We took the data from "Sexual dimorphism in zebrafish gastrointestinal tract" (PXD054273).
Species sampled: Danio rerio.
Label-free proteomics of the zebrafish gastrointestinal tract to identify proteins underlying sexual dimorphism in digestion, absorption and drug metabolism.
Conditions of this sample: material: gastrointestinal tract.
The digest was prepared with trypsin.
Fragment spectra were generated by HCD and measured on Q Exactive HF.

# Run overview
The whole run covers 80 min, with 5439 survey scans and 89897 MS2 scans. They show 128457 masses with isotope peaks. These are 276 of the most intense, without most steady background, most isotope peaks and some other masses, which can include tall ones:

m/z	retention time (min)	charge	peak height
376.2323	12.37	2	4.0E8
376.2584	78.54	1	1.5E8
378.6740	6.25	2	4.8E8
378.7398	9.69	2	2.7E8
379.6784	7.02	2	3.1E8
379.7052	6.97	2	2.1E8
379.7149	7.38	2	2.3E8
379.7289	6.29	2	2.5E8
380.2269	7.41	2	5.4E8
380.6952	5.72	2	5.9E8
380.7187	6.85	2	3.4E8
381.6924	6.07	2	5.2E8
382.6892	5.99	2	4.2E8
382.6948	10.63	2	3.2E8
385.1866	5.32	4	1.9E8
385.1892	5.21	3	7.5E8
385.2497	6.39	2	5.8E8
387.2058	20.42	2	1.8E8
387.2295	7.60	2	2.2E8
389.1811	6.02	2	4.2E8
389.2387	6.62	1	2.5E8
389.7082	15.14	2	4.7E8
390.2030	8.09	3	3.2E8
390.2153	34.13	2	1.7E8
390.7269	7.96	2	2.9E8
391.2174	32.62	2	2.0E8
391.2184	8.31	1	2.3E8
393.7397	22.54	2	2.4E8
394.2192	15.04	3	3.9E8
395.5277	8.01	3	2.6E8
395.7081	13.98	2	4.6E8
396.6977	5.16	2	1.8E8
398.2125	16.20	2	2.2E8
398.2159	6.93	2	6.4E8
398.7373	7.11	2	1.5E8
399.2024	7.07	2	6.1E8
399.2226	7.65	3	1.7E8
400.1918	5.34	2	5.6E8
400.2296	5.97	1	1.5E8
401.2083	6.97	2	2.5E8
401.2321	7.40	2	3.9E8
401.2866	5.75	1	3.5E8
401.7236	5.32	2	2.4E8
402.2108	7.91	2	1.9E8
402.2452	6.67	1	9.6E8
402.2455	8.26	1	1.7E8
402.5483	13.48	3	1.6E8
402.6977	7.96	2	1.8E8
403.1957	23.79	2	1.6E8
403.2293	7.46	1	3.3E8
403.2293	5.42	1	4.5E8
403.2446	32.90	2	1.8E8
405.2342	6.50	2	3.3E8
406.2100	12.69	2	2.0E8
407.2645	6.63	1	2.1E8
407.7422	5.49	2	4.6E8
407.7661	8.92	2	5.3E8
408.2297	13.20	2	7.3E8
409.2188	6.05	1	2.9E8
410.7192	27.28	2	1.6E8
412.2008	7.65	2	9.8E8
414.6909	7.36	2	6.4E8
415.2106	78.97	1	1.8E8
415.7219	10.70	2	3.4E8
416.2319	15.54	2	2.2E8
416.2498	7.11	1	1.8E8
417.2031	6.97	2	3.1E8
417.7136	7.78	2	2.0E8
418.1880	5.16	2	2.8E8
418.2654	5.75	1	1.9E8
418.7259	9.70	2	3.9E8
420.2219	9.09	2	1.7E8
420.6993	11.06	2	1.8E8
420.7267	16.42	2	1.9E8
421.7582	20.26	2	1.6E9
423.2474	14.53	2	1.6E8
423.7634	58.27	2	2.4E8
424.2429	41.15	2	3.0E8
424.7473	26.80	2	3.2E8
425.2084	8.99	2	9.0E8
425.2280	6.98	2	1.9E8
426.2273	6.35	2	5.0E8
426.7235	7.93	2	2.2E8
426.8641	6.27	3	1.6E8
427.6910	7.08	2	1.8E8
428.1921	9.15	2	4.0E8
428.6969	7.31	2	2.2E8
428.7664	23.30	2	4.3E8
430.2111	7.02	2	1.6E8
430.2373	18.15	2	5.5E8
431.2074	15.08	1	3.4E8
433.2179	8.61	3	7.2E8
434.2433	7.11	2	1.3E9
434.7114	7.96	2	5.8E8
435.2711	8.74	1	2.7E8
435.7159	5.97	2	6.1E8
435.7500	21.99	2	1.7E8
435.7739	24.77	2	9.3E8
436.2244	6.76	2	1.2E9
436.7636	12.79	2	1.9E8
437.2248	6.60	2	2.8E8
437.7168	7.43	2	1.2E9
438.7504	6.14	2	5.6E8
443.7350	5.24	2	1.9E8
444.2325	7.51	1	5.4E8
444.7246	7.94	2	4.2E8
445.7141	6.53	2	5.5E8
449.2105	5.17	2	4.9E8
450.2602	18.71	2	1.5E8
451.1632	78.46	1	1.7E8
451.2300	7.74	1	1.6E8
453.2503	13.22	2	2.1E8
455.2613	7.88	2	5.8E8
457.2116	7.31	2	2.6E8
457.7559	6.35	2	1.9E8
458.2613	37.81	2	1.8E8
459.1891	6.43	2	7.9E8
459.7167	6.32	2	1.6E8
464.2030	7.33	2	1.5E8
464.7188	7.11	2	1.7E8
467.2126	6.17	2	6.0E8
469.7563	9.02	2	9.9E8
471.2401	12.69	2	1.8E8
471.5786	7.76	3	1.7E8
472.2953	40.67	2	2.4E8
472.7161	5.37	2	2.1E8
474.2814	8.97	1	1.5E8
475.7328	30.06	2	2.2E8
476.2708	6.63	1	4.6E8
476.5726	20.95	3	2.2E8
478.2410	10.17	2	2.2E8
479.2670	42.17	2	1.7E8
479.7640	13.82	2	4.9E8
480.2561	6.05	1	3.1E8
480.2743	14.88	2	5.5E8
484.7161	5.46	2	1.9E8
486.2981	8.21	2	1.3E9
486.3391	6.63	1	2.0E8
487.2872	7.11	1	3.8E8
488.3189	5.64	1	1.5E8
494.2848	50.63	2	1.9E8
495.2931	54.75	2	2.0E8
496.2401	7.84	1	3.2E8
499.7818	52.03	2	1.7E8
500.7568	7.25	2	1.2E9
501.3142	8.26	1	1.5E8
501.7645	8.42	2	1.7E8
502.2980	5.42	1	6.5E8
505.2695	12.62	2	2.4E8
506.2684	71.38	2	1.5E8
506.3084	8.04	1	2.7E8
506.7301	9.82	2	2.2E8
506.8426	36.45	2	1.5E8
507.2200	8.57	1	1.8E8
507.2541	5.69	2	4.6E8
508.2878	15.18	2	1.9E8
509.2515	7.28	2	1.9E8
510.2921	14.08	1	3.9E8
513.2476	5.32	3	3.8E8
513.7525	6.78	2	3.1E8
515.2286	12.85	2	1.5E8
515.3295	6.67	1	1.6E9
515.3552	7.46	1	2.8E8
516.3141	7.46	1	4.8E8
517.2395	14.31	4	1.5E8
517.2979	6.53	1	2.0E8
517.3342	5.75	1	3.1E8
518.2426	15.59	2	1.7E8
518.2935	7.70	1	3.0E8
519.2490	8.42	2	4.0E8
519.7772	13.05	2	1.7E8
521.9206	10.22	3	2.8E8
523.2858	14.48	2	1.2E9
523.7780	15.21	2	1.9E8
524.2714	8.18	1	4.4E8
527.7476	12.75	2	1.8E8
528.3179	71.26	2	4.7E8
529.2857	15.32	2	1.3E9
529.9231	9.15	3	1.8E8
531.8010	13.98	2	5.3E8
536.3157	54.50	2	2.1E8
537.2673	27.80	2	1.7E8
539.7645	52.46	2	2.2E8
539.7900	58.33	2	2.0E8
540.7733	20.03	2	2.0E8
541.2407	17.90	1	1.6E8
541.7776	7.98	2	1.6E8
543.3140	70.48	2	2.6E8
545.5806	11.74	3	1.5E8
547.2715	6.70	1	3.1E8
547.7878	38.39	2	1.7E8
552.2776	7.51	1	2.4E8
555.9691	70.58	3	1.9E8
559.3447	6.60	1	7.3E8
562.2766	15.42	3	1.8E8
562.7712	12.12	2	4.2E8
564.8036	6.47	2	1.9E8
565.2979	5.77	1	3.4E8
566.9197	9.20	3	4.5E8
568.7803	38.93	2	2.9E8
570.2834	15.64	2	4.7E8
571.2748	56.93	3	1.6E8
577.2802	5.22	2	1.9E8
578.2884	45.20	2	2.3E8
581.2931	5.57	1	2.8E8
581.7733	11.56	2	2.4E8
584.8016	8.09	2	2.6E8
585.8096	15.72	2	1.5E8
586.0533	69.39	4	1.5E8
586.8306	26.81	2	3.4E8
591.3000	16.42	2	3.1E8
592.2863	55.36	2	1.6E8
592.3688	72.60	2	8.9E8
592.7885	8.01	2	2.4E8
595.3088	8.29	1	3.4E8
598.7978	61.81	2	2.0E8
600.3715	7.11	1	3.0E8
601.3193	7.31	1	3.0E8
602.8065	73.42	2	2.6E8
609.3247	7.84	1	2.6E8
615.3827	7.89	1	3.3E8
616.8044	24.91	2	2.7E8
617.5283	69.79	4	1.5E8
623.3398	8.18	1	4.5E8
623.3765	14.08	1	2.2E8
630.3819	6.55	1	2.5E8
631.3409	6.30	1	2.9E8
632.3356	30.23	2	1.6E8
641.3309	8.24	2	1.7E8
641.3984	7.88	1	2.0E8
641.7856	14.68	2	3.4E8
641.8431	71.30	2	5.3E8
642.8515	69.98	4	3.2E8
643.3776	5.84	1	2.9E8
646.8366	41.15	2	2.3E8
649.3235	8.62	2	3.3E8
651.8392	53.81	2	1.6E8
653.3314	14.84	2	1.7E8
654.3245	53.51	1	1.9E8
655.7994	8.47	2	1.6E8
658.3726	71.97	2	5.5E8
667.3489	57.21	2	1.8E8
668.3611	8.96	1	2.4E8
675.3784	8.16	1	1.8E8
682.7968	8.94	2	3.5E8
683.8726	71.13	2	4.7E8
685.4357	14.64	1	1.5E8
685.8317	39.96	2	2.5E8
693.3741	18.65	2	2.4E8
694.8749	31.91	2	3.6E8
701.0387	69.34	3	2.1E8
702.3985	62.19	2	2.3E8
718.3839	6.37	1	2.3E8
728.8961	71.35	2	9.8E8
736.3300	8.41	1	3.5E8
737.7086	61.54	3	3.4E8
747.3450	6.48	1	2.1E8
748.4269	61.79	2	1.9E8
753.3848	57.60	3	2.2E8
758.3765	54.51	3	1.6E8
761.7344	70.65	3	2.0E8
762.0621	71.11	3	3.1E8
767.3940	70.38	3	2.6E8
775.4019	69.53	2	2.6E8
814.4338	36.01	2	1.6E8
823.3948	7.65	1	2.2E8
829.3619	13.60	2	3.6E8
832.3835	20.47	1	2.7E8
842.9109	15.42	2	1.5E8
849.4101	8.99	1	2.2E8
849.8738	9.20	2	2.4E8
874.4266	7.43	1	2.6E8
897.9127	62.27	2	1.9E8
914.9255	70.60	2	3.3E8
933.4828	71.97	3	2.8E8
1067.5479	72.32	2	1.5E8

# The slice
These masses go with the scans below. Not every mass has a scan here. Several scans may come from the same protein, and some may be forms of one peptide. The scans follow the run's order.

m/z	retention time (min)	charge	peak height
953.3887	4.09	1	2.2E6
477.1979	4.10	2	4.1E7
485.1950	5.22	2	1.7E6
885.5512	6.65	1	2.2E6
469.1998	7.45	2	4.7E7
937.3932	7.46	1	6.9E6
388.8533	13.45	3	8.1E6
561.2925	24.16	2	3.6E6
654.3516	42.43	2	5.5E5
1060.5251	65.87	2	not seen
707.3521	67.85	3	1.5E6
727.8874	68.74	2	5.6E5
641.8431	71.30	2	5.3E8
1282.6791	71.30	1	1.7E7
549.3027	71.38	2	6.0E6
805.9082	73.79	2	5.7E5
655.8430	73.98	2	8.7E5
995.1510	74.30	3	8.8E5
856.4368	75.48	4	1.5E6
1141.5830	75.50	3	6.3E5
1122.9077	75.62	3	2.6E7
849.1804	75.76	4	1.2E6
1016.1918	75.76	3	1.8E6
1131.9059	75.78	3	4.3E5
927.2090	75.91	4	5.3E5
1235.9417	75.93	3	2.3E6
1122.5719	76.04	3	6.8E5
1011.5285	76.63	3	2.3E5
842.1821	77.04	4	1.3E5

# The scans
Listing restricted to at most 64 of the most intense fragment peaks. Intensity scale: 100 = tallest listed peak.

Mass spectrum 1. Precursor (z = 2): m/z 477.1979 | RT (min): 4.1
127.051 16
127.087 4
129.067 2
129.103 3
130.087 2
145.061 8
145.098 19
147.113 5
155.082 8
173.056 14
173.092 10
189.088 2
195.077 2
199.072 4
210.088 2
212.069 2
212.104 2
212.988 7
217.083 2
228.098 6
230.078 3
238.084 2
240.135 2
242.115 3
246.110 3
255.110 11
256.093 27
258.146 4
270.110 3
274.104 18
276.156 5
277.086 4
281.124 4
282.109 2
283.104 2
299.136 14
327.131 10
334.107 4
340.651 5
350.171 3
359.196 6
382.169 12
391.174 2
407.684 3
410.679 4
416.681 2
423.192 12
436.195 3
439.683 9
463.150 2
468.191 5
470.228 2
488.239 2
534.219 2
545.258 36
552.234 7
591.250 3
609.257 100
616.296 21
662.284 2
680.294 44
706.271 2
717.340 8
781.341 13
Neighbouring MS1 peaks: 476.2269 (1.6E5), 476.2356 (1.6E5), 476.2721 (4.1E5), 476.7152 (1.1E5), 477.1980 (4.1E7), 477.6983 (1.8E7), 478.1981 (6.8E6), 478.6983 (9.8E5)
Likeliest peptide: GDTAGEM(+15.99)EK (0.99)
Protein: Leukocyte elastase inhibitor isoform X1 (serpinb1, A0AC58I2K6)
Assigned peaks: AG internal = 129.067; y1-H2O = 129.103; y1-NH3 = 130.087; a2 = 145.061; TA-CO internal = 145.098; y1 = 147.113; TA-H2O internal = 155.082; b2 = 173.056; TA internal = 173.092; DT-CO internal = 189.088; DT-H2O internal = 199.072; DT internal = 217.083; a3 = 246.110; b3-H2O = 256.093; y2-H2O = 258.146; b3 = 274.104; y2 = 276.156; EM(+15.99) internal = 277.086; b4-H2O = 327.131; GEM(+15.99) internal = 334.107; y6++ = 340.651; y3-CH4SO = 359.196; y7-H2O++ = 382.169; y7++ = 391.174; y3 = 423.192; y8-H2O++ = 439.683; GEM(+15.99)E internal = 463.150; parent-H2O++ = 468.191; y4-CH4SO = 488.239; y4-H2O = 534.219; y5-CH4SO = 545.258; y4 = 552.234; y5-H2O = 591.250; y5 = 609.257; y6-CH4SO = 616.296; y6-H2O = 662.284; y6 = 680.294; y7-CH4SO = 717.340; y7 = 781.341

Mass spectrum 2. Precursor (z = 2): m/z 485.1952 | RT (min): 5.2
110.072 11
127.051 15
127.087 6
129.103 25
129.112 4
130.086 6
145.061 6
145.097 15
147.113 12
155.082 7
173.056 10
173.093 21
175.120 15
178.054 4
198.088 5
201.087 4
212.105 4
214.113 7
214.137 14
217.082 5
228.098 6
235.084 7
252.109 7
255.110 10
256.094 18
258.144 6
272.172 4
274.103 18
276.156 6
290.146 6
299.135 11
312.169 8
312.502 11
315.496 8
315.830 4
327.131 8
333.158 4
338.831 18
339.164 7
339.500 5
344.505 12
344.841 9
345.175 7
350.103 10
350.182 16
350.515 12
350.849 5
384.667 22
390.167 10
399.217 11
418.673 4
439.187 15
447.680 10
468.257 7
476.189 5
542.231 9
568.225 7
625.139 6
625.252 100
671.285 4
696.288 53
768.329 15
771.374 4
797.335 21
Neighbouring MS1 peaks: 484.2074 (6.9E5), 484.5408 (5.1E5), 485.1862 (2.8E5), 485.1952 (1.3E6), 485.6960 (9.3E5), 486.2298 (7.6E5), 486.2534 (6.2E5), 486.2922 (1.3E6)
Compared with scan 1, this peptide measures about 15.99 Da heavier. Recurring here: scan 1's b2, b3, y1 and y2. Moved by the same mass: scan 1's y3 to 439.187, y4 to 568.225, y5 to 625.252, y6 to 696.288, y7 to 797.335.
Likeliest peptide: GDTAGEM(+31.99)EK (0.90)
Protein: Leukocyte elastase inhibitor isoform X1 (serpinb1, A0AC58I2K6)
Assigned peaks: y1-H2O = 129.103; y1-NH3 = 130.086; a2 = 145.061; TA-CO internal = 145.097; y1 = 147.113; TA-H2O internal = 155.082; b2 = 173.056; TA internal = 173.093; DT internal = 217.082; b3-H2O = 256.094; y2-H2O = 258.144; b3 = 274.103; y2 = 276.156; b4-H2O = 327.131; GEM(+31.99) internal = 350.103; y7-H2O++ = 390.167; y3 = 439.187; y8-H2O++ = 447.680; parent-H2O++ = 476.189; y4 = 568.225; y5 = 625.252; y6 = 696.288; y7 = 797.335

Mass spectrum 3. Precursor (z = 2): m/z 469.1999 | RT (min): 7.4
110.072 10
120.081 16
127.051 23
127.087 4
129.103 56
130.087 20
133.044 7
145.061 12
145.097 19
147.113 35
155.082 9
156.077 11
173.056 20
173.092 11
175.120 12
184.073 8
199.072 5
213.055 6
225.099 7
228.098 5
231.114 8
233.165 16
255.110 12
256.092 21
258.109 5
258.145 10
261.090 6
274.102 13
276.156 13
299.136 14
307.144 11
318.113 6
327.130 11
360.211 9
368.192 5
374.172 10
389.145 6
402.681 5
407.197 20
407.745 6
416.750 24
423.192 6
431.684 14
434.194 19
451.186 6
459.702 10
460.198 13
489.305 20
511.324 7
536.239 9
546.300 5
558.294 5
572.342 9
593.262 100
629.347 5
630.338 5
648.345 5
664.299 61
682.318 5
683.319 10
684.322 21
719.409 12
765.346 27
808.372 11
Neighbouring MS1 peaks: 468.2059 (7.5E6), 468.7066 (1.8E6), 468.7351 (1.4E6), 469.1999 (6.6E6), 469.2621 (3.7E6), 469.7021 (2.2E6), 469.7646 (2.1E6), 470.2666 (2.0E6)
Relative to scan 1, this peptide measures about 16.00 Da lighter. The peaks in common include that scan's b2, b3, y1 and y2. Moved by the same mass: that scan's y3 to 407.197, y4 to 536.239, y5 to 593.262, y6 to 664.299, y7 to 765.346.
Likeliest peptide: GDTAGEMEK (0.99)
Protein: Leukocyte elastase inhibitor isoform X1 (serpinb1, A0AC58I2K6)
Assigned peaks: y1-H2O = 129.103; y1-NH3 = 130.087; a2 = 145.061; TA-CO internal = 145.097; y1 = 147.113; TA-H2O internal = 155.082; b2 = 173.056; TA internal = 173.092; b3-H2O = 256.092; AGE internal = 258.109; y2-H2O = 258.145; EM internal = 261.090; b3 = 274.102; y2 = 276.156; GEM internal = 318.113; b4-H2O = 327.130; y7-H2O++ = 374.172; y3 = 407.197; y8-H2O++ = 431.684; parent-H2O++ = 460.198; y4 = 536.239; y5 = 593.262; y6 = 664.299; y7 = 765.346

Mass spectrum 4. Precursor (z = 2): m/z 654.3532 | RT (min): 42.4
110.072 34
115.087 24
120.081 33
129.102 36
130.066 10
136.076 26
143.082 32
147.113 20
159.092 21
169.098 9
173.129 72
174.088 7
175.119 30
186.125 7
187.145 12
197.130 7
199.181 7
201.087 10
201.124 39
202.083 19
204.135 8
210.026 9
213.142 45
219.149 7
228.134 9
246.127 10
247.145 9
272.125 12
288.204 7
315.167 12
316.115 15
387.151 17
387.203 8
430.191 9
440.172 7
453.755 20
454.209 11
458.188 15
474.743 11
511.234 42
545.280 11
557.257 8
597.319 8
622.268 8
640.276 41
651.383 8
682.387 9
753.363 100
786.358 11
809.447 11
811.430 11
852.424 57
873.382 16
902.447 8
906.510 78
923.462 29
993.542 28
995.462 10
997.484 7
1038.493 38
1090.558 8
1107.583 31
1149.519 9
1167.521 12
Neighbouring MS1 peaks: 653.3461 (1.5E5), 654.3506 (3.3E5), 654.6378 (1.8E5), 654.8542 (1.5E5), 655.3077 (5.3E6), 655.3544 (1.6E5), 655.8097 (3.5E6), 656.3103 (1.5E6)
Likeliest peptide: SINSPSASYILR (0.99)
Protein: Leukocyte elastase inhibitor isoform X1 (serpinb1, A0AC58I2K6)
Assigned peaks: Imm-Y = 136.076; a2 = 173.129; y1 = 175.119; b2 = 201.124; SPS internal = 272.125; y2 = 288.204; b3 = 315.167; y8++ = 453.755; y5 = 651.383; y7 = 809.447; y8 = 906.510; y9 = 993.542; y10-NH3 = 1090.558; y10 = 1107.583

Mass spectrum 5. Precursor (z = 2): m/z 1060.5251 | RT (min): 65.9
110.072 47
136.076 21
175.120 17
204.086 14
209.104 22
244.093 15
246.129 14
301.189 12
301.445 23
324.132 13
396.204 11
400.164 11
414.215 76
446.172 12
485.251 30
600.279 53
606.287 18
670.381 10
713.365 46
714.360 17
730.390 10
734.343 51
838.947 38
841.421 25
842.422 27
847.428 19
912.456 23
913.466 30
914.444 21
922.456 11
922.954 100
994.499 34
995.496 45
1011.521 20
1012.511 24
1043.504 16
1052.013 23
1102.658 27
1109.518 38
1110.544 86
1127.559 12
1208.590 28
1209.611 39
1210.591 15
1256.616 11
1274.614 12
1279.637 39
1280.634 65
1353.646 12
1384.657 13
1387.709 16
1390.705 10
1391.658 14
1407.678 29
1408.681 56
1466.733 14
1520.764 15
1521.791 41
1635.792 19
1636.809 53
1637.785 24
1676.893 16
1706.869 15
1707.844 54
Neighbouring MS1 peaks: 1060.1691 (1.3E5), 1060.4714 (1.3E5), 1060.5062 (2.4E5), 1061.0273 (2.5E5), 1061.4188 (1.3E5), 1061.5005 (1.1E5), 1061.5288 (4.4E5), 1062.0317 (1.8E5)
Likeliest peptide: LYHADLQAVDFIGASEQSR (0.99)
Protein: Leukocyte elastase inhibitor isoform X1 (serpinb1, A0AC58I2K6)
Assigned peaks: Imm-H = 110.072; Imm-Y = 136.076; y1 = 175.120; HAD internal = 324.132; b3-H2O = 396.204; b3 = 414.215; b4 = 485.251; b5 = 600.279; y5 = 606.287; b6 = 713.365; y7 = 734.343; b7 = 841.421; y8 = 847.428; b8 = 912.456; y17++ = 922.456; y9 = 994.499; b9 = 1011.521; parent-NH3++ = 1052.013; y10 = 1109.518; y11 = 1208.590; b11-NH3 = 1256.616; y12 = 1279.637; y13 = 1407.678; y14 = 1520.764; y15 = 1635.792

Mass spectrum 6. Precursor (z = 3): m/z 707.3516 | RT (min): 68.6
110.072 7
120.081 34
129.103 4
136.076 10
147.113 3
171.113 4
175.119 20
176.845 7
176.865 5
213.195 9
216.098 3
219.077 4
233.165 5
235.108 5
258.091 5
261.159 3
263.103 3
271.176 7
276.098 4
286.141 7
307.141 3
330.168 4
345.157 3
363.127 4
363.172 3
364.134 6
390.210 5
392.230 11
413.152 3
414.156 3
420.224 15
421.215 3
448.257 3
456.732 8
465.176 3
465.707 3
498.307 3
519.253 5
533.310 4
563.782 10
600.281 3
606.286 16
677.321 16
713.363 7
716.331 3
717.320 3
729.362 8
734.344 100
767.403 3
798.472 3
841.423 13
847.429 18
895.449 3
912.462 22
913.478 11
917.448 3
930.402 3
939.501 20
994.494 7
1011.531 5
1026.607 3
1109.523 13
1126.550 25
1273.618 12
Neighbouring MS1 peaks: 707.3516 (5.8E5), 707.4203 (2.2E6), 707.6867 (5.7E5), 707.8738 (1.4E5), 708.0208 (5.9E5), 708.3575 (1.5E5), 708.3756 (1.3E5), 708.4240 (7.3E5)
Same neutral mass as scan 5, at another charge, but 3 min later. Shared peaks include scan 5's b8, b9, y1, y5, y7, y8, y9 and y10.
Likeliest peptide: LYHADLQAVDFIGASEQSR (0.99)
Protein: Leukocyte elastase inhibitor isoform X1 (serpinb1, A0AC58I2K6)
Assigned peaks: Imm-H = 110.072; Imm-F = 120.081; Imm-Y = 136.076; AV internal = 171.113; y1 = 175.119; QS internal = 216.098; FI-CO internal = 233.165; DF-CO internal = 235.108; FI internal = 261.159; DF internal = 263.103; AVD internal = 286.141; y3 = 390.210; b7++ = 421.215; b8++ = 456.732; y4 = 519.253; b10++ = 563.782; b5 = 600.281; y5 = 606.286; y6 = 677.321; b6 = 713.363; y7-H2O = 716.331; y7-NH3 = 717.320; y7 = 734.344; b7 = 841.423; y8 = 847.429; b8 = 912.462; y9 = 994.494; b9 = 1011.531; y10 = 1109.523; b10 = 1126.550; b11 = 1273.618

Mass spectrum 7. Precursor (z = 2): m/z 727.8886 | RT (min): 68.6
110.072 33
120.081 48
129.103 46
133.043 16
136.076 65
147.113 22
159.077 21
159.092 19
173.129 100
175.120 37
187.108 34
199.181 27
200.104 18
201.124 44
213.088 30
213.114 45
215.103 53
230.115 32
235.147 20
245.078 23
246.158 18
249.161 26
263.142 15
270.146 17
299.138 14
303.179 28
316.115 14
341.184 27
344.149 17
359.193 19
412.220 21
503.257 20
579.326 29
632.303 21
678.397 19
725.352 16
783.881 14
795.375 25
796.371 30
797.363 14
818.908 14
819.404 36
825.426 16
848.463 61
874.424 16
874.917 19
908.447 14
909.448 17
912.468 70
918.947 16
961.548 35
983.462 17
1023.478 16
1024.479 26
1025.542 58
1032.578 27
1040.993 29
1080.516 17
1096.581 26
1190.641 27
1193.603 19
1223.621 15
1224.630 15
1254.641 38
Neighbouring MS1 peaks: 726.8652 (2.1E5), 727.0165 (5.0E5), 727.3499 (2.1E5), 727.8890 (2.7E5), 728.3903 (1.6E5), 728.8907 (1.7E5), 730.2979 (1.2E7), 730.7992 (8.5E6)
Likeliest peptide: SISAALSM(+15.99)VYLGAR (0.99)
Protein: Leukocyte elastase inhibitor isoform X1 (serpinb1, A0AC58I2K6)
Assigned peaks: Imm-Y = 136.076; a2 = 173.129; y1 = 175.120; b2 = 201.124; SAA internal = 230.115; y2 = 246.158; b3-H2O = 270.146; y3 = 303.179; b4-H2O = 341.184; b4 = 359.193; b5-H2O = 412.220; y5 = 579.326; y6 = 678.397; y7 = 825.426; y8-CH4SO = 848.463; y8 = 912.468; y9-CH4SO = 961.548; y9 = 1025.542; y10 = 1096.581; y12 = 1254.641

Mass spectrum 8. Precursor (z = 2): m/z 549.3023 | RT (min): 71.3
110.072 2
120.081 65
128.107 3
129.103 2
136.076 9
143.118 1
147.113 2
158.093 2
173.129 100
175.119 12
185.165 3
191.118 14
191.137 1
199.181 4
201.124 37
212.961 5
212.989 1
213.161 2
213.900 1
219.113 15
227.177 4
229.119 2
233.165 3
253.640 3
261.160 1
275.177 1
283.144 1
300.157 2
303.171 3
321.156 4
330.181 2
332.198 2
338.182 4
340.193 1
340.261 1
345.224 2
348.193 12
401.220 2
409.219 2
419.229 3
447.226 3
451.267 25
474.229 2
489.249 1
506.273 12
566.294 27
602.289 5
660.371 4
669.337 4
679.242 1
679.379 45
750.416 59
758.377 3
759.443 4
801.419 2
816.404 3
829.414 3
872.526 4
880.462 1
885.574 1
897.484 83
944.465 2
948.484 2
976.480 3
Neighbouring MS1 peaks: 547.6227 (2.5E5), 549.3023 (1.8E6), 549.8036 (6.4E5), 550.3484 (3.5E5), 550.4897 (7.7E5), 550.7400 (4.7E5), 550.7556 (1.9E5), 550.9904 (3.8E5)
Likeliest peptide: SLFALDLYR (0.99)
Protein: Leukocyte elastase inhibitor isoform X1 (serpinb1, A0AC58I2K6)
Assigned peaks: Imm-F = 120.081; Imm-Y = 136.076; y1-NH3 = 158.093; a2 = 173.129; y1 = 175.119; FA-CO internal = 191.118; b2 = 201.124; FA internal = 219.113; LD internal = 229.119; LF-CO internal = 233.165; LF internal = 261.160; ALD internal = 300.157; y2-NH3 = 321.156; b3-H2O = 330.181; LFA internal = 332.198; y2 = 338.182; y5++ = 340.193; b3 = 348.193; b4-H2O = 401.220; b4 = 419.229; FALD internal = 447.226; y3 = 451.267; y4 = 566.294; y5 = 679.379; y6 = 750.416; y7-NH3 = 880.462; y7 = 897.484

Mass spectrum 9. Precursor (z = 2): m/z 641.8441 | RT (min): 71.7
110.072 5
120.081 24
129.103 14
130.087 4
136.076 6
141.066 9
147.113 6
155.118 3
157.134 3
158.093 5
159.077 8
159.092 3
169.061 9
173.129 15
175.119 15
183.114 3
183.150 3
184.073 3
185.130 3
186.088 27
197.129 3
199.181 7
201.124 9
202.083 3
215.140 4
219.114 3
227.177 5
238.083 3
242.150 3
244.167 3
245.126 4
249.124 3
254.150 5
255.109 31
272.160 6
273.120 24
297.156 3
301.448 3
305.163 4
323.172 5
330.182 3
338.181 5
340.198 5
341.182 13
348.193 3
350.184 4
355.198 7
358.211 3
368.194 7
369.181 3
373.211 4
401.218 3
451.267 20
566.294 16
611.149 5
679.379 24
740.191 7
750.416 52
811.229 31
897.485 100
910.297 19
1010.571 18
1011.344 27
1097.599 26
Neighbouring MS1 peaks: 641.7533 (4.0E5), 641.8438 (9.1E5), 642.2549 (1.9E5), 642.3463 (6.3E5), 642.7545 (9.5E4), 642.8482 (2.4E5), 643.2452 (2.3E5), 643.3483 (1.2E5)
Against scan 8, the neutral mass is about 185.08 Da heavier. The peaks in common include that scan's y1, y2, y3, y4, y5, y6 and y7.
Likeliest peptide: ANSLFALDLYR (0.99)
Protein: Leukocyte elastase inhibitor isoform X1 (serpinb1, A0AC58I2K6)
Assigned peaks: Imm-F = 120.081; Imm-Y = 136.076; AL-CO internal = 157.134; a2 = 158.093; b2-NH3 = 169.061; SL-CO internal = 173.129; y1 = 175.119; SL-H2O internal = 183.114; NS-H2O internal = 184.073; AL internal = 185.130; b2 = 186.088; SL internal = 201.124; NS internal = 202.083; FA internal = 219.114; a3 = 245.126; b3-H2O = 255.109; b3 = 273.120; SLF-H2O internal = 330.182; y2 = 338.181; SLF internal = 348.193; b4-H2O = 368.194; b4-NH3 = 369.181; y3 = 451.267; y4 = 566.294; y5 = 679.379; y6 = 750.416; y7 = 897.485; y8 = 1010.571; y9 = 1097.599

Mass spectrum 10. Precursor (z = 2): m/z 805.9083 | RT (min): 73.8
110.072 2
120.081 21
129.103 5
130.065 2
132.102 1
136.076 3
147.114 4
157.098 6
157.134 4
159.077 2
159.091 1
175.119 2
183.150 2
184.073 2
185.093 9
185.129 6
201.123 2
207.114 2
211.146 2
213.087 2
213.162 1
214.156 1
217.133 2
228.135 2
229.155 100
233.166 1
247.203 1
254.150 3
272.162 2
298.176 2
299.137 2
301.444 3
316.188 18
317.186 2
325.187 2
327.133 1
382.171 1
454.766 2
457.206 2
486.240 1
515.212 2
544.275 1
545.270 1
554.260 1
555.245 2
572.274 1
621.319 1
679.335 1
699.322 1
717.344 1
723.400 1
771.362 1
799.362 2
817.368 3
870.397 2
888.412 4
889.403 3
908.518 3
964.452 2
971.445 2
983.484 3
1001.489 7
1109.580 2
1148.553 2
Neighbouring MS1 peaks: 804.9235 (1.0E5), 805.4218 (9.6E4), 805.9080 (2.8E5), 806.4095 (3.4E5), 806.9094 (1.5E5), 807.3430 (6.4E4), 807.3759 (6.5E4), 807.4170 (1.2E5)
Likeliest peptide: ALSASSAEGNIFFSPL (0.99)
Protein: Leukocyte elastase inhibitor isoform X1 (serpinb1, A0AC58I2K6)
Assigned peaks: Imm-F = 120.081; y1 = 132.102; SP-CO internal = 157.098; a2 = 157.134; SA internal = 159.077; SP internal = 185.093; b2 = 185.129; LS internal = 201.123; y2-H2O = 211.146; NI internal = 228.135; y2 = 229.155; b3-H2O = 254.150; b3 = 272.162; y3-H2O = 298.176; y3 = 316.188; b4-H2O = 325.187; b8 = 717.344; b10-H2O = 870.397; b10 = 888.412; b11-H2O = 983.484; b11 = 1001.489; b12 = 1148.553

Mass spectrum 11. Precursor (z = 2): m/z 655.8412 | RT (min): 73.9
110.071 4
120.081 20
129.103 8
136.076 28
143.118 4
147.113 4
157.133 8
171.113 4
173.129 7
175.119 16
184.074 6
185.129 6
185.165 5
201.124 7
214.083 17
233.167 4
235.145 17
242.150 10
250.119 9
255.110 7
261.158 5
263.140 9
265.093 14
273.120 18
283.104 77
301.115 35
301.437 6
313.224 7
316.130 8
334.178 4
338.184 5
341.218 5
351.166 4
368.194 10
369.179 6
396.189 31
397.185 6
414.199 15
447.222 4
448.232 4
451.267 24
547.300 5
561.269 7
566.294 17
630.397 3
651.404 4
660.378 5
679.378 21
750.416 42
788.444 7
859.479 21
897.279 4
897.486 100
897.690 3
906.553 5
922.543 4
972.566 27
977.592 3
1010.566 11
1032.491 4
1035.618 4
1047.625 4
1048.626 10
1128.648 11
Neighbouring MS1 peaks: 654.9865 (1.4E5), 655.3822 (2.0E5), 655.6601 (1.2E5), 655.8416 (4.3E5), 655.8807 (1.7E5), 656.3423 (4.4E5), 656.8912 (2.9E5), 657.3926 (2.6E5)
Compared with scan 9, the neutral mass is about 27.99 Da heavier. The peaks in common include that scan's y1, y2, y3, y4, y5, y6, y7 and y8. Shifted by that mass: scan 9's b2 to 214.083, b3 to 301.115.
Likeliest peptide: (+27.99)-ANSLFALDLYR (0.90)
Protein: Leukocyte elastase inhibitor isoform X1 (serpinb1, A0AC58I2K6)
Assigned peaks: Imm-F = 120.081; Imm-Y = 136.076; AL-CO internal = 157.133; SL-CO internal = 173.129; y1 = 175.119; AL internal = 185.129; SL internal = 201.124; b2 = 214.083; LF-CO internal = 233.167; LF internal = 261.158; a3 = 273.120; b3-H2O = 283.104; b3 = 301.115; y2 = 338.184; b4-H2O = 396.189; b4 = 414.199; FALD internal = 447.222; y3 = 451.267; b5 = 561.269; y4 = 566.294; y5 = 679.378; y6 = 750.416; y7 = 897.486; y8 = 1010.566

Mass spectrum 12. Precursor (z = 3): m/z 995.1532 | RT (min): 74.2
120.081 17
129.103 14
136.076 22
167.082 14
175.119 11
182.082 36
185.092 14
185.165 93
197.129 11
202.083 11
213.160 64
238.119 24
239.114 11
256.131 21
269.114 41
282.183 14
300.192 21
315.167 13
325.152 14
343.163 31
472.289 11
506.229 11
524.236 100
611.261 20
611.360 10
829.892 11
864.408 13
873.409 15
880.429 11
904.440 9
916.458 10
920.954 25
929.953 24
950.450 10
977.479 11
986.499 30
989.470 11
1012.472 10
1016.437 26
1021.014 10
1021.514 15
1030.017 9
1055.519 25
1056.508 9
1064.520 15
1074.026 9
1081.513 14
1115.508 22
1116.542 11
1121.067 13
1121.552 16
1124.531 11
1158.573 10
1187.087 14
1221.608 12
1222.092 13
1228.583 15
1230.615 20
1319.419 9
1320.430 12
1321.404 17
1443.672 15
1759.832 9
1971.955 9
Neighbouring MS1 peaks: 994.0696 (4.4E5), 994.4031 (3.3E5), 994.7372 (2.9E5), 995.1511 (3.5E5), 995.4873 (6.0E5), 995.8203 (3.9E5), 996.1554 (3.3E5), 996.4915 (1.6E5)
Likeliest peptide: VLSFSSVSDVHSHFESLISSINSPSASY (0.90)
Protein: Leukocyte elastase inhibitor isoform X1 (serpinb1, A0AC58I2K6)
Assigned peaks: Imm-F = 120.081; Imm-Y = 136.076; SP-H2O internal = 167.082; y1 = 182.082; SP internal = 185.092; a2 = 185.165; NS internal = 202.083; b2 = 213.160; PSA-H2O internal = 238.119; PSA internal = 256.131; y2 = 269.114; b3-H2O = 282.183; b3 = 300.192; SIN internal = 315.167; SPSA internal = 343.163; y5-H2O = 506.229; y5 = 524.236; y6 = 611.261; b15++ = 829.892; b16-H2O++ = 864.408; b16++ = 873.409; b9-H2O = 904.440; b17-H2O++ = 920.954; b17++ = 929.953; b18-H2O++ = 977.479; b18++ = 986.499; parent-NH3+++ = 989.470; y10 = 1012.472; b19-H2O++ = 1021.014; b10 = 1021.514; b19++ = 1030.017; b20-H2O++ = 1064.520; b21-H2O++ = 1121.067; b11 = 1158.573; b22++ = 1187.087; y12-NH3 = 1221.608; b23-NH3++ = 1222.092; b23++ = 1230.615; b18 = 1971.955

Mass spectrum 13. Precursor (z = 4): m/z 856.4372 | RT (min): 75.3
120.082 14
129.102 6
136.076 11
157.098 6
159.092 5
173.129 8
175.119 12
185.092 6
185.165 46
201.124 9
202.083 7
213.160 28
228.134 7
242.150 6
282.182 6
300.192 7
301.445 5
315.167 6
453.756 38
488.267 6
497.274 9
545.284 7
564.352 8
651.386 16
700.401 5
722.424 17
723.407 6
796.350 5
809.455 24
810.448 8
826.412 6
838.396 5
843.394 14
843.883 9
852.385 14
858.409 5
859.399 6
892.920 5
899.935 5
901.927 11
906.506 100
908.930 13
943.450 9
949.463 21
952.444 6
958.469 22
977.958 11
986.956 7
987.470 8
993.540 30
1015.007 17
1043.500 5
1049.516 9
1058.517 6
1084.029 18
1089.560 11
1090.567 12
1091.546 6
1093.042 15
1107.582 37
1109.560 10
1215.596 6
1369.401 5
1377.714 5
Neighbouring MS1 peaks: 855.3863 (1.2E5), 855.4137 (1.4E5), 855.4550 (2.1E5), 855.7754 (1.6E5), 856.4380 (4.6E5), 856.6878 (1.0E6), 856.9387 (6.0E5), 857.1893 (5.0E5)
Likeliest peptide: VLSFSSVSDVHSH(+57.02)FESLISSINSPSASYILR (0.40); or VLSFSSVSDVHSHFE(+57.02)SLISSINSPSASYILR (0.15); or VLSFSSVSDVH(+57.02)SHFESLISSINSPSASYILR (0.10); or VLSFSSVSD(+57.02)VHSHFESLISSINSPSASYILR (0.05); or none of these (0.30)
Protein: Leukocyte elastase inhibitor isoform X1 (serpinb1, A0AC58I2K6), if the peptide is right
Assigned peaks, taking the likeliest candidate: Imm-F = 120.082; Imm-Y = 136.076; SP-CO internal = 157.098; LS-CO internal = 173.129; y1 = 175.119; SP internal = 185.092; a2 = 185.165; LS internal = 201.124; NS internal = 202.083; b2 = 213.160; IN internal = 228.134; b3-H2O = 282.182; b3 = 300.192; SIN internal = 315.167; y8++ = 453.756; y9-H2O++ = 488.267; y9++ = 497.274; y10-H2O++ = 545.284; y4 = 564.352; y5 = 651.386; y6 = 722.424; y7 = 809.455; b15++ = 858.409; b16-H2O++ = 892.920; b16++ = 901.927; y8 = 906.506; b17-H2O++ = 949.463; b17++ = 958.469; y9 = 993.540; b18++ = 1015.007; b19-H2O++ = 1049.516; b19++ = 1058.517; y19++ = 1089.560; y10-NH3 = 1090.567; b20-H2O++ = 1093.042; y10 = 1107.582; b22++ = 1215.596; y13-NH3 = 1377.714

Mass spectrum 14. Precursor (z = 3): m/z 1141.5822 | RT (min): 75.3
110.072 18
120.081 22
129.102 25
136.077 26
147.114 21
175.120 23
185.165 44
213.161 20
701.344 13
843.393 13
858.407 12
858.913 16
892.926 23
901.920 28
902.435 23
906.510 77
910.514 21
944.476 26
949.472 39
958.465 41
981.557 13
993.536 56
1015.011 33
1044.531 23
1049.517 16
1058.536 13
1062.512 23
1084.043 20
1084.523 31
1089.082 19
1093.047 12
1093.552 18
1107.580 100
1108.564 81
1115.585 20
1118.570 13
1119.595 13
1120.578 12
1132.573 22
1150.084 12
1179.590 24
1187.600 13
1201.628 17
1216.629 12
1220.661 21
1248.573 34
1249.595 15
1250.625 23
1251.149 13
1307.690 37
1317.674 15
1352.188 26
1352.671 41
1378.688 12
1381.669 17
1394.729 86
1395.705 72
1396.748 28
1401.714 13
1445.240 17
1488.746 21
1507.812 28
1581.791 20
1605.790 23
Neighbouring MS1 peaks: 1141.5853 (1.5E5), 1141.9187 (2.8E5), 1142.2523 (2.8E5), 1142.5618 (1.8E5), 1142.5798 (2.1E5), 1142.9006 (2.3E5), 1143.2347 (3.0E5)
Likeliest peptide: VLSFSSVSDVH(+57.02)SHFESLISSINSPSASYILR (0.30); or VLSFSSVSDVHSH(+57.02)FESLISSINSPSASYILR (0.30); or VLSFSSVSDVHSHFE(+57.02)SLISSINSPSASYILR (0.10); or none of these (0.30)
Protein: Leukocyte elastase inhibitor isoform X1 (serpinb1, A0AC58I2K6), if the peptide is right
Assigned peaks, taking the likeliest candidate: Imm-H = 110.072; Imm-F = 120.081; Imm-Y = 136.077; y1 = 175.120; a2 = 185.165; b2 = 213.161; b15++ = 858.407; b15++ 13C = 858.913; b16-H2O++ = 892.926; b16++ = 901.920; y8 = 906.510; b17-H2O++ = 949.472; b17++ = 958.465; y9 = 993.536; b18++ = 1015.011; b19-H2O++ = 1049.517; b19++ = 1058.536; b20-H2O++ = 1093.047; b20-H2O++ 13C = 1093.552; y10 = 1107.580; y30+++ = 1108.564; y21++ = 1201.628; y11 = 1220.661; b23-NH3++ = 1250.625; y22++ = 1251.149; y12 = 1307.690; y24++ = 1352.188; y13 = 1394.729; y25++ = 1401.714; y26++ = 1445.240; y27++ = 1488.746; y14 = 1507.812; y29++ = 1605.790

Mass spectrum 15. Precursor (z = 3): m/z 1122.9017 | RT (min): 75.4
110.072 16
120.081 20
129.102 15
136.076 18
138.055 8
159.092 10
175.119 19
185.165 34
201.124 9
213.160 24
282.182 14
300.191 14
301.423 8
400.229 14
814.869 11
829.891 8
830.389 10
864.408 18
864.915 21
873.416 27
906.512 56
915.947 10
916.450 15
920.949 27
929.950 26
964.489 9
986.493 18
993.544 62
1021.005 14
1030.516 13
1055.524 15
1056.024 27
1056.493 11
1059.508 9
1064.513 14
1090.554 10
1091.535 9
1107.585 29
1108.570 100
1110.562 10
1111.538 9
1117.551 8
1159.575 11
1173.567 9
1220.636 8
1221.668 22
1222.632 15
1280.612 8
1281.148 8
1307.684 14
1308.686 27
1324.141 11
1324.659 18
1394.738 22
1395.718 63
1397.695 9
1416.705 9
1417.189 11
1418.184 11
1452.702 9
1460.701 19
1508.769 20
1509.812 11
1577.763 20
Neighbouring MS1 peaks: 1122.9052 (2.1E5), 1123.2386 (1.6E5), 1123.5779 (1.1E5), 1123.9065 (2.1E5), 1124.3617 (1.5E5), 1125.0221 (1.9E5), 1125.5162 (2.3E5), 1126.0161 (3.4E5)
Relative to scan 12, the neutral mass is about 383.25 Da heavier. Shared peaks include scan 12's b2, b3, b15++, b16++, b17++ and b18++. Moved by the same mass: scan 12's y10 to 1395.718 (y13 here).
Likeliest peptide: VLSFSSVSDVHSHFESLISSIN(+0.98)SPSASYILR (0.98)
Protein: Leukocyte elastase inhibitor isoform X1 (serpinb1, A0AC58I2K6)
Assigned peaks: Imm-H = 110.072; Imm-F = 120.081; Imm-Y = 136.076; y1 = 175.119; a2 = 185.165; LS internal = 201.124; b2 = 213.160; b3-H2O = 282.182; b3 = 300.191; b15++ = 829.891; b15++ 13C = 830.389; b16-H2O++ = 864.408; b16-H2O++ 13C = 864.915; b16++ = 873.416; y8 = 906.512; b17-H2O++ = 920.949; b17++ = 929.950; b18++ = 986.493; y9 = 993.544; b19-H2O++ = 1021.005; b20-H2O++ = 1064.513; y10-H2O = 1090.554; y10-NH3 = 1091.535; y10 = 1108.570; y21++ = 1173.567; y11 = 1221.668; y23++ = 1280.612; y12 = 1308.686; y24++ = 1324.141; y13 = 1395.718; y26++ = 1417.189; y27++ = 1460.701; y14 = 1508.769; y29++ = 1577.763

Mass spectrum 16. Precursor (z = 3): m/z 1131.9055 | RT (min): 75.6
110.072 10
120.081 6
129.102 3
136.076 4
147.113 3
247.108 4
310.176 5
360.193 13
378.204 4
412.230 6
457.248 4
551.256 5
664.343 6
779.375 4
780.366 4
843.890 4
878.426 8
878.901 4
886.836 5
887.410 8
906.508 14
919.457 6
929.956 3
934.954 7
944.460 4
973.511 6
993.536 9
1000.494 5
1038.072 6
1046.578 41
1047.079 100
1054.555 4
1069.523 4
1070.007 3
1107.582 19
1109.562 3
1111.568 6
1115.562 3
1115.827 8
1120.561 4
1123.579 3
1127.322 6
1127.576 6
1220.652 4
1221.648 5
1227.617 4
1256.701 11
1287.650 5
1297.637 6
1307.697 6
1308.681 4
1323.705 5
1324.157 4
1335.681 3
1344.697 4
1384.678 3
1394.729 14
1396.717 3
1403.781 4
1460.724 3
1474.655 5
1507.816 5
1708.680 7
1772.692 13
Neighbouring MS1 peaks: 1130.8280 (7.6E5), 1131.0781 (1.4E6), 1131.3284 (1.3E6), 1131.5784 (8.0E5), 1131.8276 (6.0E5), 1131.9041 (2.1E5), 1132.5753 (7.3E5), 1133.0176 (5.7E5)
Likeliest peptide: (+27.99)-VLSFSSVSDVHSHFESLISSINSPSASYILR (0.25); or VLS(+27.99)FSSVSDVHSHFESLISSINSPSASYILR (0.10); or none of these (0.65)
Protein: Leukocyte elastase inhibitor isoform X1 (serpinb1, A0AC58I2K6), if the peptide is right
Assigned peaks, taking the likeliest candidate: Imm-H = 110.072; Imm-F = 120.081; Imm-Y = 136.076; b3-H2O = 310.176; b4-H2O = 457.248; b14++ = 779.375; b15++ = 843.890; b16++ = 887.410; y8 = 906.508; b17-H2O++ = 934.954; y9 = 993.536; b18++ = 1000.494; y10 = 1107.582; y12 = 1307.697; y13 = 1394.729; y14 = 1507.816

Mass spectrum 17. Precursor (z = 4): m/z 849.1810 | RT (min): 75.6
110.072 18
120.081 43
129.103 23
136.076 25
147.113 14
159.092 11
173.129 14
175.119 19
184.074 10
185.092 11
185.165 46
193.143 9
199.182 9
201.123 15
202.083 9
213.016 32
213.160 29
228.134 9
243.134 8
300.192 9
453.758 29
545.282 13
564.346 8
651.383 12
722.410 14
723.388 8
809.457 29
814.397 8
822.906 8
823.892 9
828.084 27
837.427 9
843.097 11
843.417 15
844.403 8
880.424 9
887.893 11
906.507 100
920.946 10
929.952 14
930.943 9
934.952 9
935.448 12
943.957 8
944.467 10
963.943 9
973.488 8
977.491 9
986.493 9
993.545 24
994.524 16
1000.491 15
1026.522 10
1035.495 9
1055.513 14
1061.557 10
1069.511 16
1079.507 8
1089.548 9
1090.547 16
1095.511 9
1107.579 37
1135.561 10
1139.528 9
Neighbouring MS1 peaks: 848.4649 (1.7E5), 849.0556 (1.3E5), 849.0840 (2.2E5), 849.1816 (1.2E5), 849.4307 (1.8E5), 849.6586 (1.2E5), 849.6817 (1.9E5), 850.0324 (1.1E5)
Likeliest peptide: not identified

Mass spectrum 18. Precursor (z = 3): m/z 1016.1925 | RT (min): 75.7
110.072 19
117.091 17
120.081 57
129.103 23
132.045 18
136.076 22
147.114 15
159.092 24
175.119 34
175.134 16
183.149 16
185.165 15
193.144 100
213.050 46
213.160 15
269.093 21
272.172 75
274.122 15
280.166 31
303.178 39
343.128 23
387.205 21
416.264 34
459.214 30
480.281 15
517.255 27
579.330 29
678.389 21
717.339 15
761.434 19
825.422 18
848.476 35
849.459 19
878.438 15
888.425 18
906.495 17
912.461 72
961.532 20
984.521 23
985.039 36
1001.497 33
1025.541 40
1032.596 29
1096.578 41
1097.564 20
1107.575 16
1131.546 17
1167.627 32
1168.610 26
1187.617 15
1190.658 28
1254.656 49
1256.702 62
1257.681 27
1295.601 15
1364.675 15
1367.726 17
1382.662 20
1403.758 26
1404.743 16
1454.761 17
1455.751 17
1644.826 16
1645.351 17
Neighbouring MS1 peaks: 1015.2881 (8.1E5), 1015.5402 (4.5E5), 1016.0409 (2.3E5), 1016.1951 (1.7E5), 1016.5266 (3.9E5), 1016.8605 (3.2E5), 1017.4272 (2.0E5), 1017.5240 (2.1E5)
Against scan 7, this peptide measures about 1591.79 Da heavier. Recurring here: that scan's y3, y5, y6, y7, y8, y9, y10 and y12.
Likeliest peptide: ALSASSAEGNIFFSPLSISAALSM(+15.99)VYLGAR (0.99)
Protein: Leukocyte elastase inhibitor isoform X1 (serpinb1, A0AC58I2K6)
Assigned peaks: Imm-F = 120.081; Imm-Y = 136.076; y1 = 175.119; y3 = 303.178; y4 = 416.264; b6 = 517.255; y5 = 579.330; y6 = 678.389; b8 = 717.339; y7-CH4SO = 761.434; y7 = 825.422; y8 = 912.461; b11 = 1001.497; y9 = 1025.541; y10 = 1096.578; b12-NH3 = 1131.546; y11 = 1167.627; y12-CH4SO = 1190.658; y12 = 1254.656; b13 = 1295.601; b14-H2O = 1364.675; y13 = 1367.726; b14 = 1382.662; y14 = 1454.761

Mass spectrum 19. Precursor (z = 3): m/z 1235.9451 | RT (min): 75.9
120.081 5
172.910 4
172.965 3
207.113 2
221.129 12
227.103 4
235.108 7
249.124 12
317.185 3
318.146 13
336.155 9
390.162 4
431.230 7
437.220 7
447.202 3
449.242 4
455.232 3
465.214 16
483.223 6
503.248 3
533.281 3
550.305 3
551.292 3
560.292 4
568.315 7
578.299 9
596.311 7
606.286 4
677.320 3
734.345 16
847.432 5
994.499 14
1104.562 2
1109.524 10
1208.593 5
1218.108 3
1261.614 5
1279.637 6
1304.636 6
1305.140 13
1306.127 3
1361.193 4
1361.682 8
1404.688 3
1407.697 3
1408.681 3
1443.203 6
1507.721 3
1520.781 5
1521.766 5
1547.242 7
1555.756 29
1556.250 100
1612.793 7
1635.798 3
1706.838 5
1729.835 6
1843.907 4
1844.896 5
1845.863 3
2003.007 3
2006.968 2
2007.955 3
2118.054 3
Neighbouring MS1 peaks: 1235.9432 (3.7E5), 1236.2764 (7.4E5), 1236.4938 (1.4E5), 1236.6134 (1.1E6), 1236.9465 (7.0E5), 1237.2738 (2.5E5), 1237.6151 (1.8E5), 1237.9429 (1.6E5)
Against scan 5, the neutral mass is about 1585.78 Da heavier. The peaks in common include that scan's y8, y9, y10, y11, y12, y13, y14 and y15.
Likeliest peptide: TFSFLPEYLSSSLNLYHADLQAVDFIGASEQSR (0.99)
Protein: Leukocyte elastase inhibitor isoform X1 (serpinb1, A0AC58I2K6)
Assigned peaks: Imm-F = 120.081; FS-CO internal = 207.113; a2 = 221.129; PE internal = 227.103; FS internal = 235.108; b2 = 249.124; b3-H2O = 318.146; b3 = 336.155; a4 = 455.232; b4-H2O = 465.214; b4 = 483.223; LPEY internal = 503.248; a5 = 568.315; b5-H2O = 578.299; b5 = 596.311; y5 = 606.286; y6 = 677.320; y7 = 734.345; y8 = 847.432; y9 = 994.499; y10 = 1109.524; y11 = 1208.593; y12-H2O = 1261.614; y12 = 1279.637; y24++ = 1304.636; y24++ 13C = 1305.140; y25++ = 1361.193; y13 = 1407.697; y14 = 1520.781; y28-NH3++ = 1547.242; y28++ = 1555.756; y28++ 13C = 1556.250; y15 = 1635.798; y16 = 1706.838; y17 = 1843.907; b16-H2O = 1844.896; y18 = 2006.968; y18 13C = 2007.955

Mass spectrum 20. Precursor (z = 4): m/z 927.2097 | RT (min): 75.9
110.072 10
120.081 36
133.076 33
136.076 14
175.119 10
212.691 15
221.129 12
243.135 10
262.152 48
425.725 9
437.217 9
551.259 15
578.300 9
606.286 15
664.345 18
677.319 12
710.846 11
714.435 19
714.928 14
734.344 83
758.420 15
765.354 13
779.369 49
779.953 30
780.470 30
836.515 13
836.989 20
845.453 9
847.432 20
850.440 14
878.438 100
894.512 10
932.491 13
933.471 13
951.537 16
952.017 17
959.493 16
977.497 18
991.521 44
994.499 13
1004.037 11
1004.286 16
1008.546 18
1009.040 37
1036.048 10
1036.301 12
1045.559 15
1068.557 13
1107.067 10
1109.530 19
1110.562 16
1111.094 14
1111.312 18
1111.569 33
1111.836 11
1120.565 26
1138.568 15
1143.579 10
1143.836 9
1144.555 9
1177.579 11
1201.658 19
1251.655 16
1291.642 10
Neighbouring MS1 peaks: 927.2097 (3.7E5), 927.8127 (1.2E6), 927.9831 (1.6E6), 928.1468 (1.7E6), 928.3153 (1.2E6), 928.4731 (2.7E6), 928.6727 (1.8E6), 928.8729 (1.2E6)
Same neutral mass as scan 19, in a different charge state and at about the same time. Shared peaks include scan 19's y5, y6, y7, y8, y9 and y10.
Likeliest peptide: TFSFLPEYLSSSLNLYHADLQAVDFIGASEQSR (0.90)
Protein: Leukocyte elastase inhibitor isoform X1 (serpinb1, A0AC58I2K6)
Assigned peaks: Imm-H = 110.072; Imm-F = 120.081; Imm-Y = 136.076; y1 = 175.119; a2 = 221.129; y2 = 262.152; HADL internal = 437.217; b5-H2O = 578.300; y5 = 606.286; y6 = 677.319; y7 = 734.344; y8 = 847.432; y9 = 994.499; y10 = 1109.530

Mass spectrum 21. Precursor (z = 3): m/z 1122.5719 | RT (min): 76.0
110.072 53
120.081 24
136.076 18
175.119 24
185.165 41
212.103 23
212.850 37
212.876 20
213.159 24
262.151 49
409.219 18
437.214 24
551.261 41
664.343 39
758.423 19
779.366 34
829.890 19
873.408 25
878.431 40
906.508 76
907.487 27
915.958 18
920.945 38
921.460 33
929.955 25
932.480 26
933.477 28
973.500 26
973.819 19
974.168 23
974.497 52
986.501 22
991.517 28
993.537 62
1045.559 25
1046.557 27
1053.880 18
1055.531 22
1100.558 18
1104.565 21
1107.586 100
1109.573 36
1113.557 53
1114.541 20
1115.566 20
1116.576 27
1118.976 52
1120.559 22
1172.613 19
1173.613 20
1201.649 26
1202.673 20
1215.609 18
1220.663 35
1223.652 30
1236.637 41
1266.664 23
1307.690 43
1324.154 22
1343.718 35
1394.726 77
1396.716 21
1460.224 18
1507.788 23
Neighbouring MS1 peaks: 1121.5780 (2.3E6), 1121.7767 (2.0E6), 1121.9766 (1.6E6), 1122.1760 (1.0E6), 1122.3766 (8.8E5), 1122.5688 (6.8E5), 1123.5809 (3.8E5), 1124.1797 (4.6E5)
Compared with scan 15, this peptide measures about 0.99 Da lighter. Recurring here: scan 15's b2, b15++, b16++, b17++, b18++, y1, y8 and y9. Shifted by that mass: scan 15's y10 to 1107.586, y11 to 1220.663, y12 to 1307.690, y13 to 1394.726, y14 to 1507.788.
Likeliest peptide: VLSFSSVSDVHSHFESLISSINSPSASYILR (0.90)
Protein: Leukocyte elastase inhibitor isoform X1 (serpinb1, A0AC58I2K6)
Assigned peaks: Imm-H = 110.072; Imm-F = 120.081; Imm-Y = 136.076; y1 = 175.119; a2 = 185.165; b2 = 213.159; b15++ = 829.890; b16++ = 873.408; y8 = 906.508; b17-H2O++ = 920.945; b17++ = 929.955; b18++ = 986.501; y9 = 993.537; y20++ = 1104.565; y10 = 1107.586; parent-H2O+++ = 1116.576; y11 = 1220.663; y12 = 1307.690; y13 = 1394.726; y27++ = 1460.224; y14 = 1507.788

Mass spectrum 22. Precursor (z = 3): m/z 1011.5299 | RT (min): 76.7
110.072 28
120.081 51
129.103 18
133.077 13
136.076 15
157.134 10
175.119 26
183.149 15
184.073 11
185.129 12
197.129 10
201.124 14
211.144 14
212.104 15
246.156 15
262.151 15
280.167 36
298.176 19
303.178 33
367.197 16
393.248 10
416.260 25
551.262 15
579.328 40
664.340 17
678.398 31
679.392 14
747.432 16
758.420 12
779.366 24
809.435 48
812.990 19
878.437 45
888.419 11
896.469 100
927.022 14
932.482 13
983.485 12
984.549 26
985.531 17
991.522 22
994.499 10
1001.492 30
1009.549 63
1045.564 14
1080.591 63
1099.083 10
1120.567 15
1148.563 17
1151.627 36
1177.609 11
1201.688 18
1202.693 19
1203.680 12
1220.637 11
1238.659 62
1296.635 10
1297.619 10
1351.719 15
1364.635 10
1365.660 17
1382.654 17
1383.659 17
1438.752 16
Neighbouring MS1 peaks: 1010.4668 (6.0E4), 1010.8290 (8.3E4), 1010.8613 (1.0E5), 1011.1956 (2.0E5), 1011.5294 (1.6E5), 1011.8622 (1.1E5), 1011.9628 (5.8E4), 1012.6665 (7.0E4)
Likeliest peptide: ALSASSAEGNIFFSPLSISAALSMVYLGAR as its M+2 isotope (0.99)
Protein: Leukocyte elastase inhibitor isoform X1 (serpinb1, A0AC58I2K6)
Assigned peaks: Imm-F = 120.081; Imm-Y = 136.076; a2 = 157.134; y1 = 175.119; PL-CO internal = 183.149; b2 = 185.129; LS internal = 201.124; PL internal = 211.144; y2 = 246.156; SPL-H2O internal = 280.167; SPL internal = 298.176; y3 = 303.178; y4 = 416.260; y5 = 579.328; y6 = 678.398; y7 = 809.435; b10 = 888.419; y8 = 896.469; b11-H2O = 983.485; b11 = 1001.492; y9 = 1009.549; y10 = 1080.591; a12 = 1120.567; b12 = 1148.563; y11 = 1151.627; y12-H2O = 1220.637; y12 = 1238.659; b14-H2O = 1364.635; b14 = 1382.654; b14 13C = 1383.659

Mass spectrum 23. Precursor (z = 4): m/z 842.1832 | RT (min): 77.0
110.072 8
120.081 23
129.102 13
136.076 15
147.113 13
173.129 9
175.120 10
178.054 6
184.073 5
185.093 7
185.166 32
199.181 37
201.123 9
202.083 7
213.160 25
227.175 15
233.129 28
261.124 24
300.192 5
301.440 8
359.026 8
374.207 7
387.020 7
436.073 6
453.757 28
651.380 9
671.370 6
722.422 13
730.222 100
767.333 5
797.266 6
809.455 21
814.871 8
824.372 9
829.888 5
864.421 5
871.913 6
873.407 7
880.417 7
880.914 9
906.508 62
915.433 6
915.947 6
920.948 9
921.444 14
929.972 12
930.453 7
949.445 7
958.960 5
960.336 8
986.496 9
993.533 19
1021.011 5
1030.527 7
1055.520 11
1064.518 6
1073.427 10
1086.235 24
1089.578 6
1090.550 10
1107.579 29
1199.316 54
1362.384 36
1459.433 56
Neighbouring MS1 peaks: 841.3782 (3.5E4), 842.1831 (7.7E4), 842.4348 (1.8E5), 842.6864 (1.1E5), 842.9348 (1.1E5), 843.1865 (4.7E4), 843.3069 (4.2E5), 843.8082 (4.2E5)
The same neutral mass as scan 21, in a different charge state. Shared peaks include scan 21's b2, b15++, b16++, b18++, y1, y8, y9 and y10.
Likeliest peptide: VLSFSSVSDVHSHFESLISSINSPSASYILR (0.90)
Protein: Leukocyte elastase inhibitor isoform X1 (serpinb1, A0AC58I2K6)
Assigned peaks: Imm-H = 110.072; Imm-F = 120.081; Imm-Y = 136.076; y1 = 175.120; a2 = 185.166; b2 = 213.160; b3 = 300.192; y8++ = 453.757; y5 = 651.380; y6 = 722.422; y7 = 809.455; b15++ = 829.888; b16++ = 873.407; y8 = 906.508; b17-H2O++ = 920.948; b17-H2O++ 13C = 921.444; b18++ = 986.496; y9 = 993.533; b19-H2O++ = 1021.011; y10-H2O = 1089.578; y10-NH3 = 1090.550; y10 = 1107.579

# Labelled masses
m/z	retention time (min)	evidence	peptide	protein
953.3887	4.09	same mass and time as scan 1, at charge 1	GDTAGEM(+15.99)EK	serpinb1
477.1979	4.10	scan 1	GDTAGEM(+15.99)EK	serpinb1
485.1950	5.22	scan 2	GDTAGEM(+31.99)EK	serpinb1
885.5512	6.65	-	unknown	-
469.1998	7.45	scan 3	GDTAGEMEK	serpinb1
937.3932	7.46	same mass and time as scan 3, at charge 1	GDTAGEMEK	serpinb1
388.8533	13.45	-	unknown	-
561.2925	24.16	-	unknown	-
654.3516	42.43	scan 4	SINSPSASYILR	serpinb1
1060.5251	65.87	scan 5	LYHADLQAVDFIGASEQSR	serpinb1
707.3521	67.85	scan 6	LYHADLQAVDFIGASEQSR	serpinb1
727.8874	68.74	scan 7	SISAALSM(+15.99)VYLGAR	serpinb1
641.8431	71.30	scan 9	ANSLFALDLYR	serpinb1
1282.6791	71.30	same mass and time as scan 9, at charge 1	ANSLFALDLYR	serpinb1
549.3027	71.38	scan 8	SLFALDLYR	serpinb1
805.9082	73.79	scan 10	ALSASSAEGNIFFSPL	serpinb1
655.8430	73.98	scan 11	(+27.99)-ANSLFALDLYR	serpinb1
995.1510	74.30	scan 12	VLSFSSVSDVHSHFESLISSINSPSASY	serpinb1
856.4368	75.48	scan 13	VLSFSSVSDVHSH(+57.02)FESLISSINSPSASYILR (only a guess)	serpinb1, if the peptide is right
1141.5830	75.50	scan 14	VLSFSSVSDVH(+57.02)SHFESLISSINSPSASYILR (only a guess)	serpinb1, if the peptide is right
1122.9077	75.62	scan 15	VLSFSSVSDVHSHFESLISSIN(+0.98)SPSASYILR	serpinb1
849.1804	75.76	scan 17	unknown	-
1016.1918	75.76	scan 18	ALSASSAEGNIFFSPLSISAALSM(+15.99)VYLGAR	serpinb1
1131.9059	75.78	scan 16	(+27.99)-VLSFSSVSDVHSHFESLISSINSPSASYILR (only a guess)	serpinb1, if the peptide is right
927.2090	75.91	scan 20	TFSFLPEYLSSSLNLYHADLQAVDFIGASEQSR	serpinb1
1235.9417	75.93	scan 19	TFSFLPEYLSSSLNLYHADLQAVDFIGASEQSR	serpinb1
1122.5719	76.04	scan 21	VLSFSSVSDVHSHFESLISSINSPSASYILR	serpinb1
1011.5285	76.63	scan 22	ALSASSAEGNIFFSPLSISAALSMVYLGAR as its M+2 isotope	serpinb1
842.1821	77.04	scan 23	VLSFSSVSDVHSHFESLISSINSPSASYILR	serpinb1

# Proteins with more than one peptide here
- Scans 1, 2, 3, 4, 5, 6, 7, 8, 9, 10, 11, 12, 15, 18, 19, 20, 21, 22 and 23: 11 peptides of Leukocyte elastase inhibitor isoform X1 (serpinb1, A0AC58I2K6). These scans cover residues 7-87 and 97-129 of its 380 residues. Scans 13, 14 and 16 may belong here too.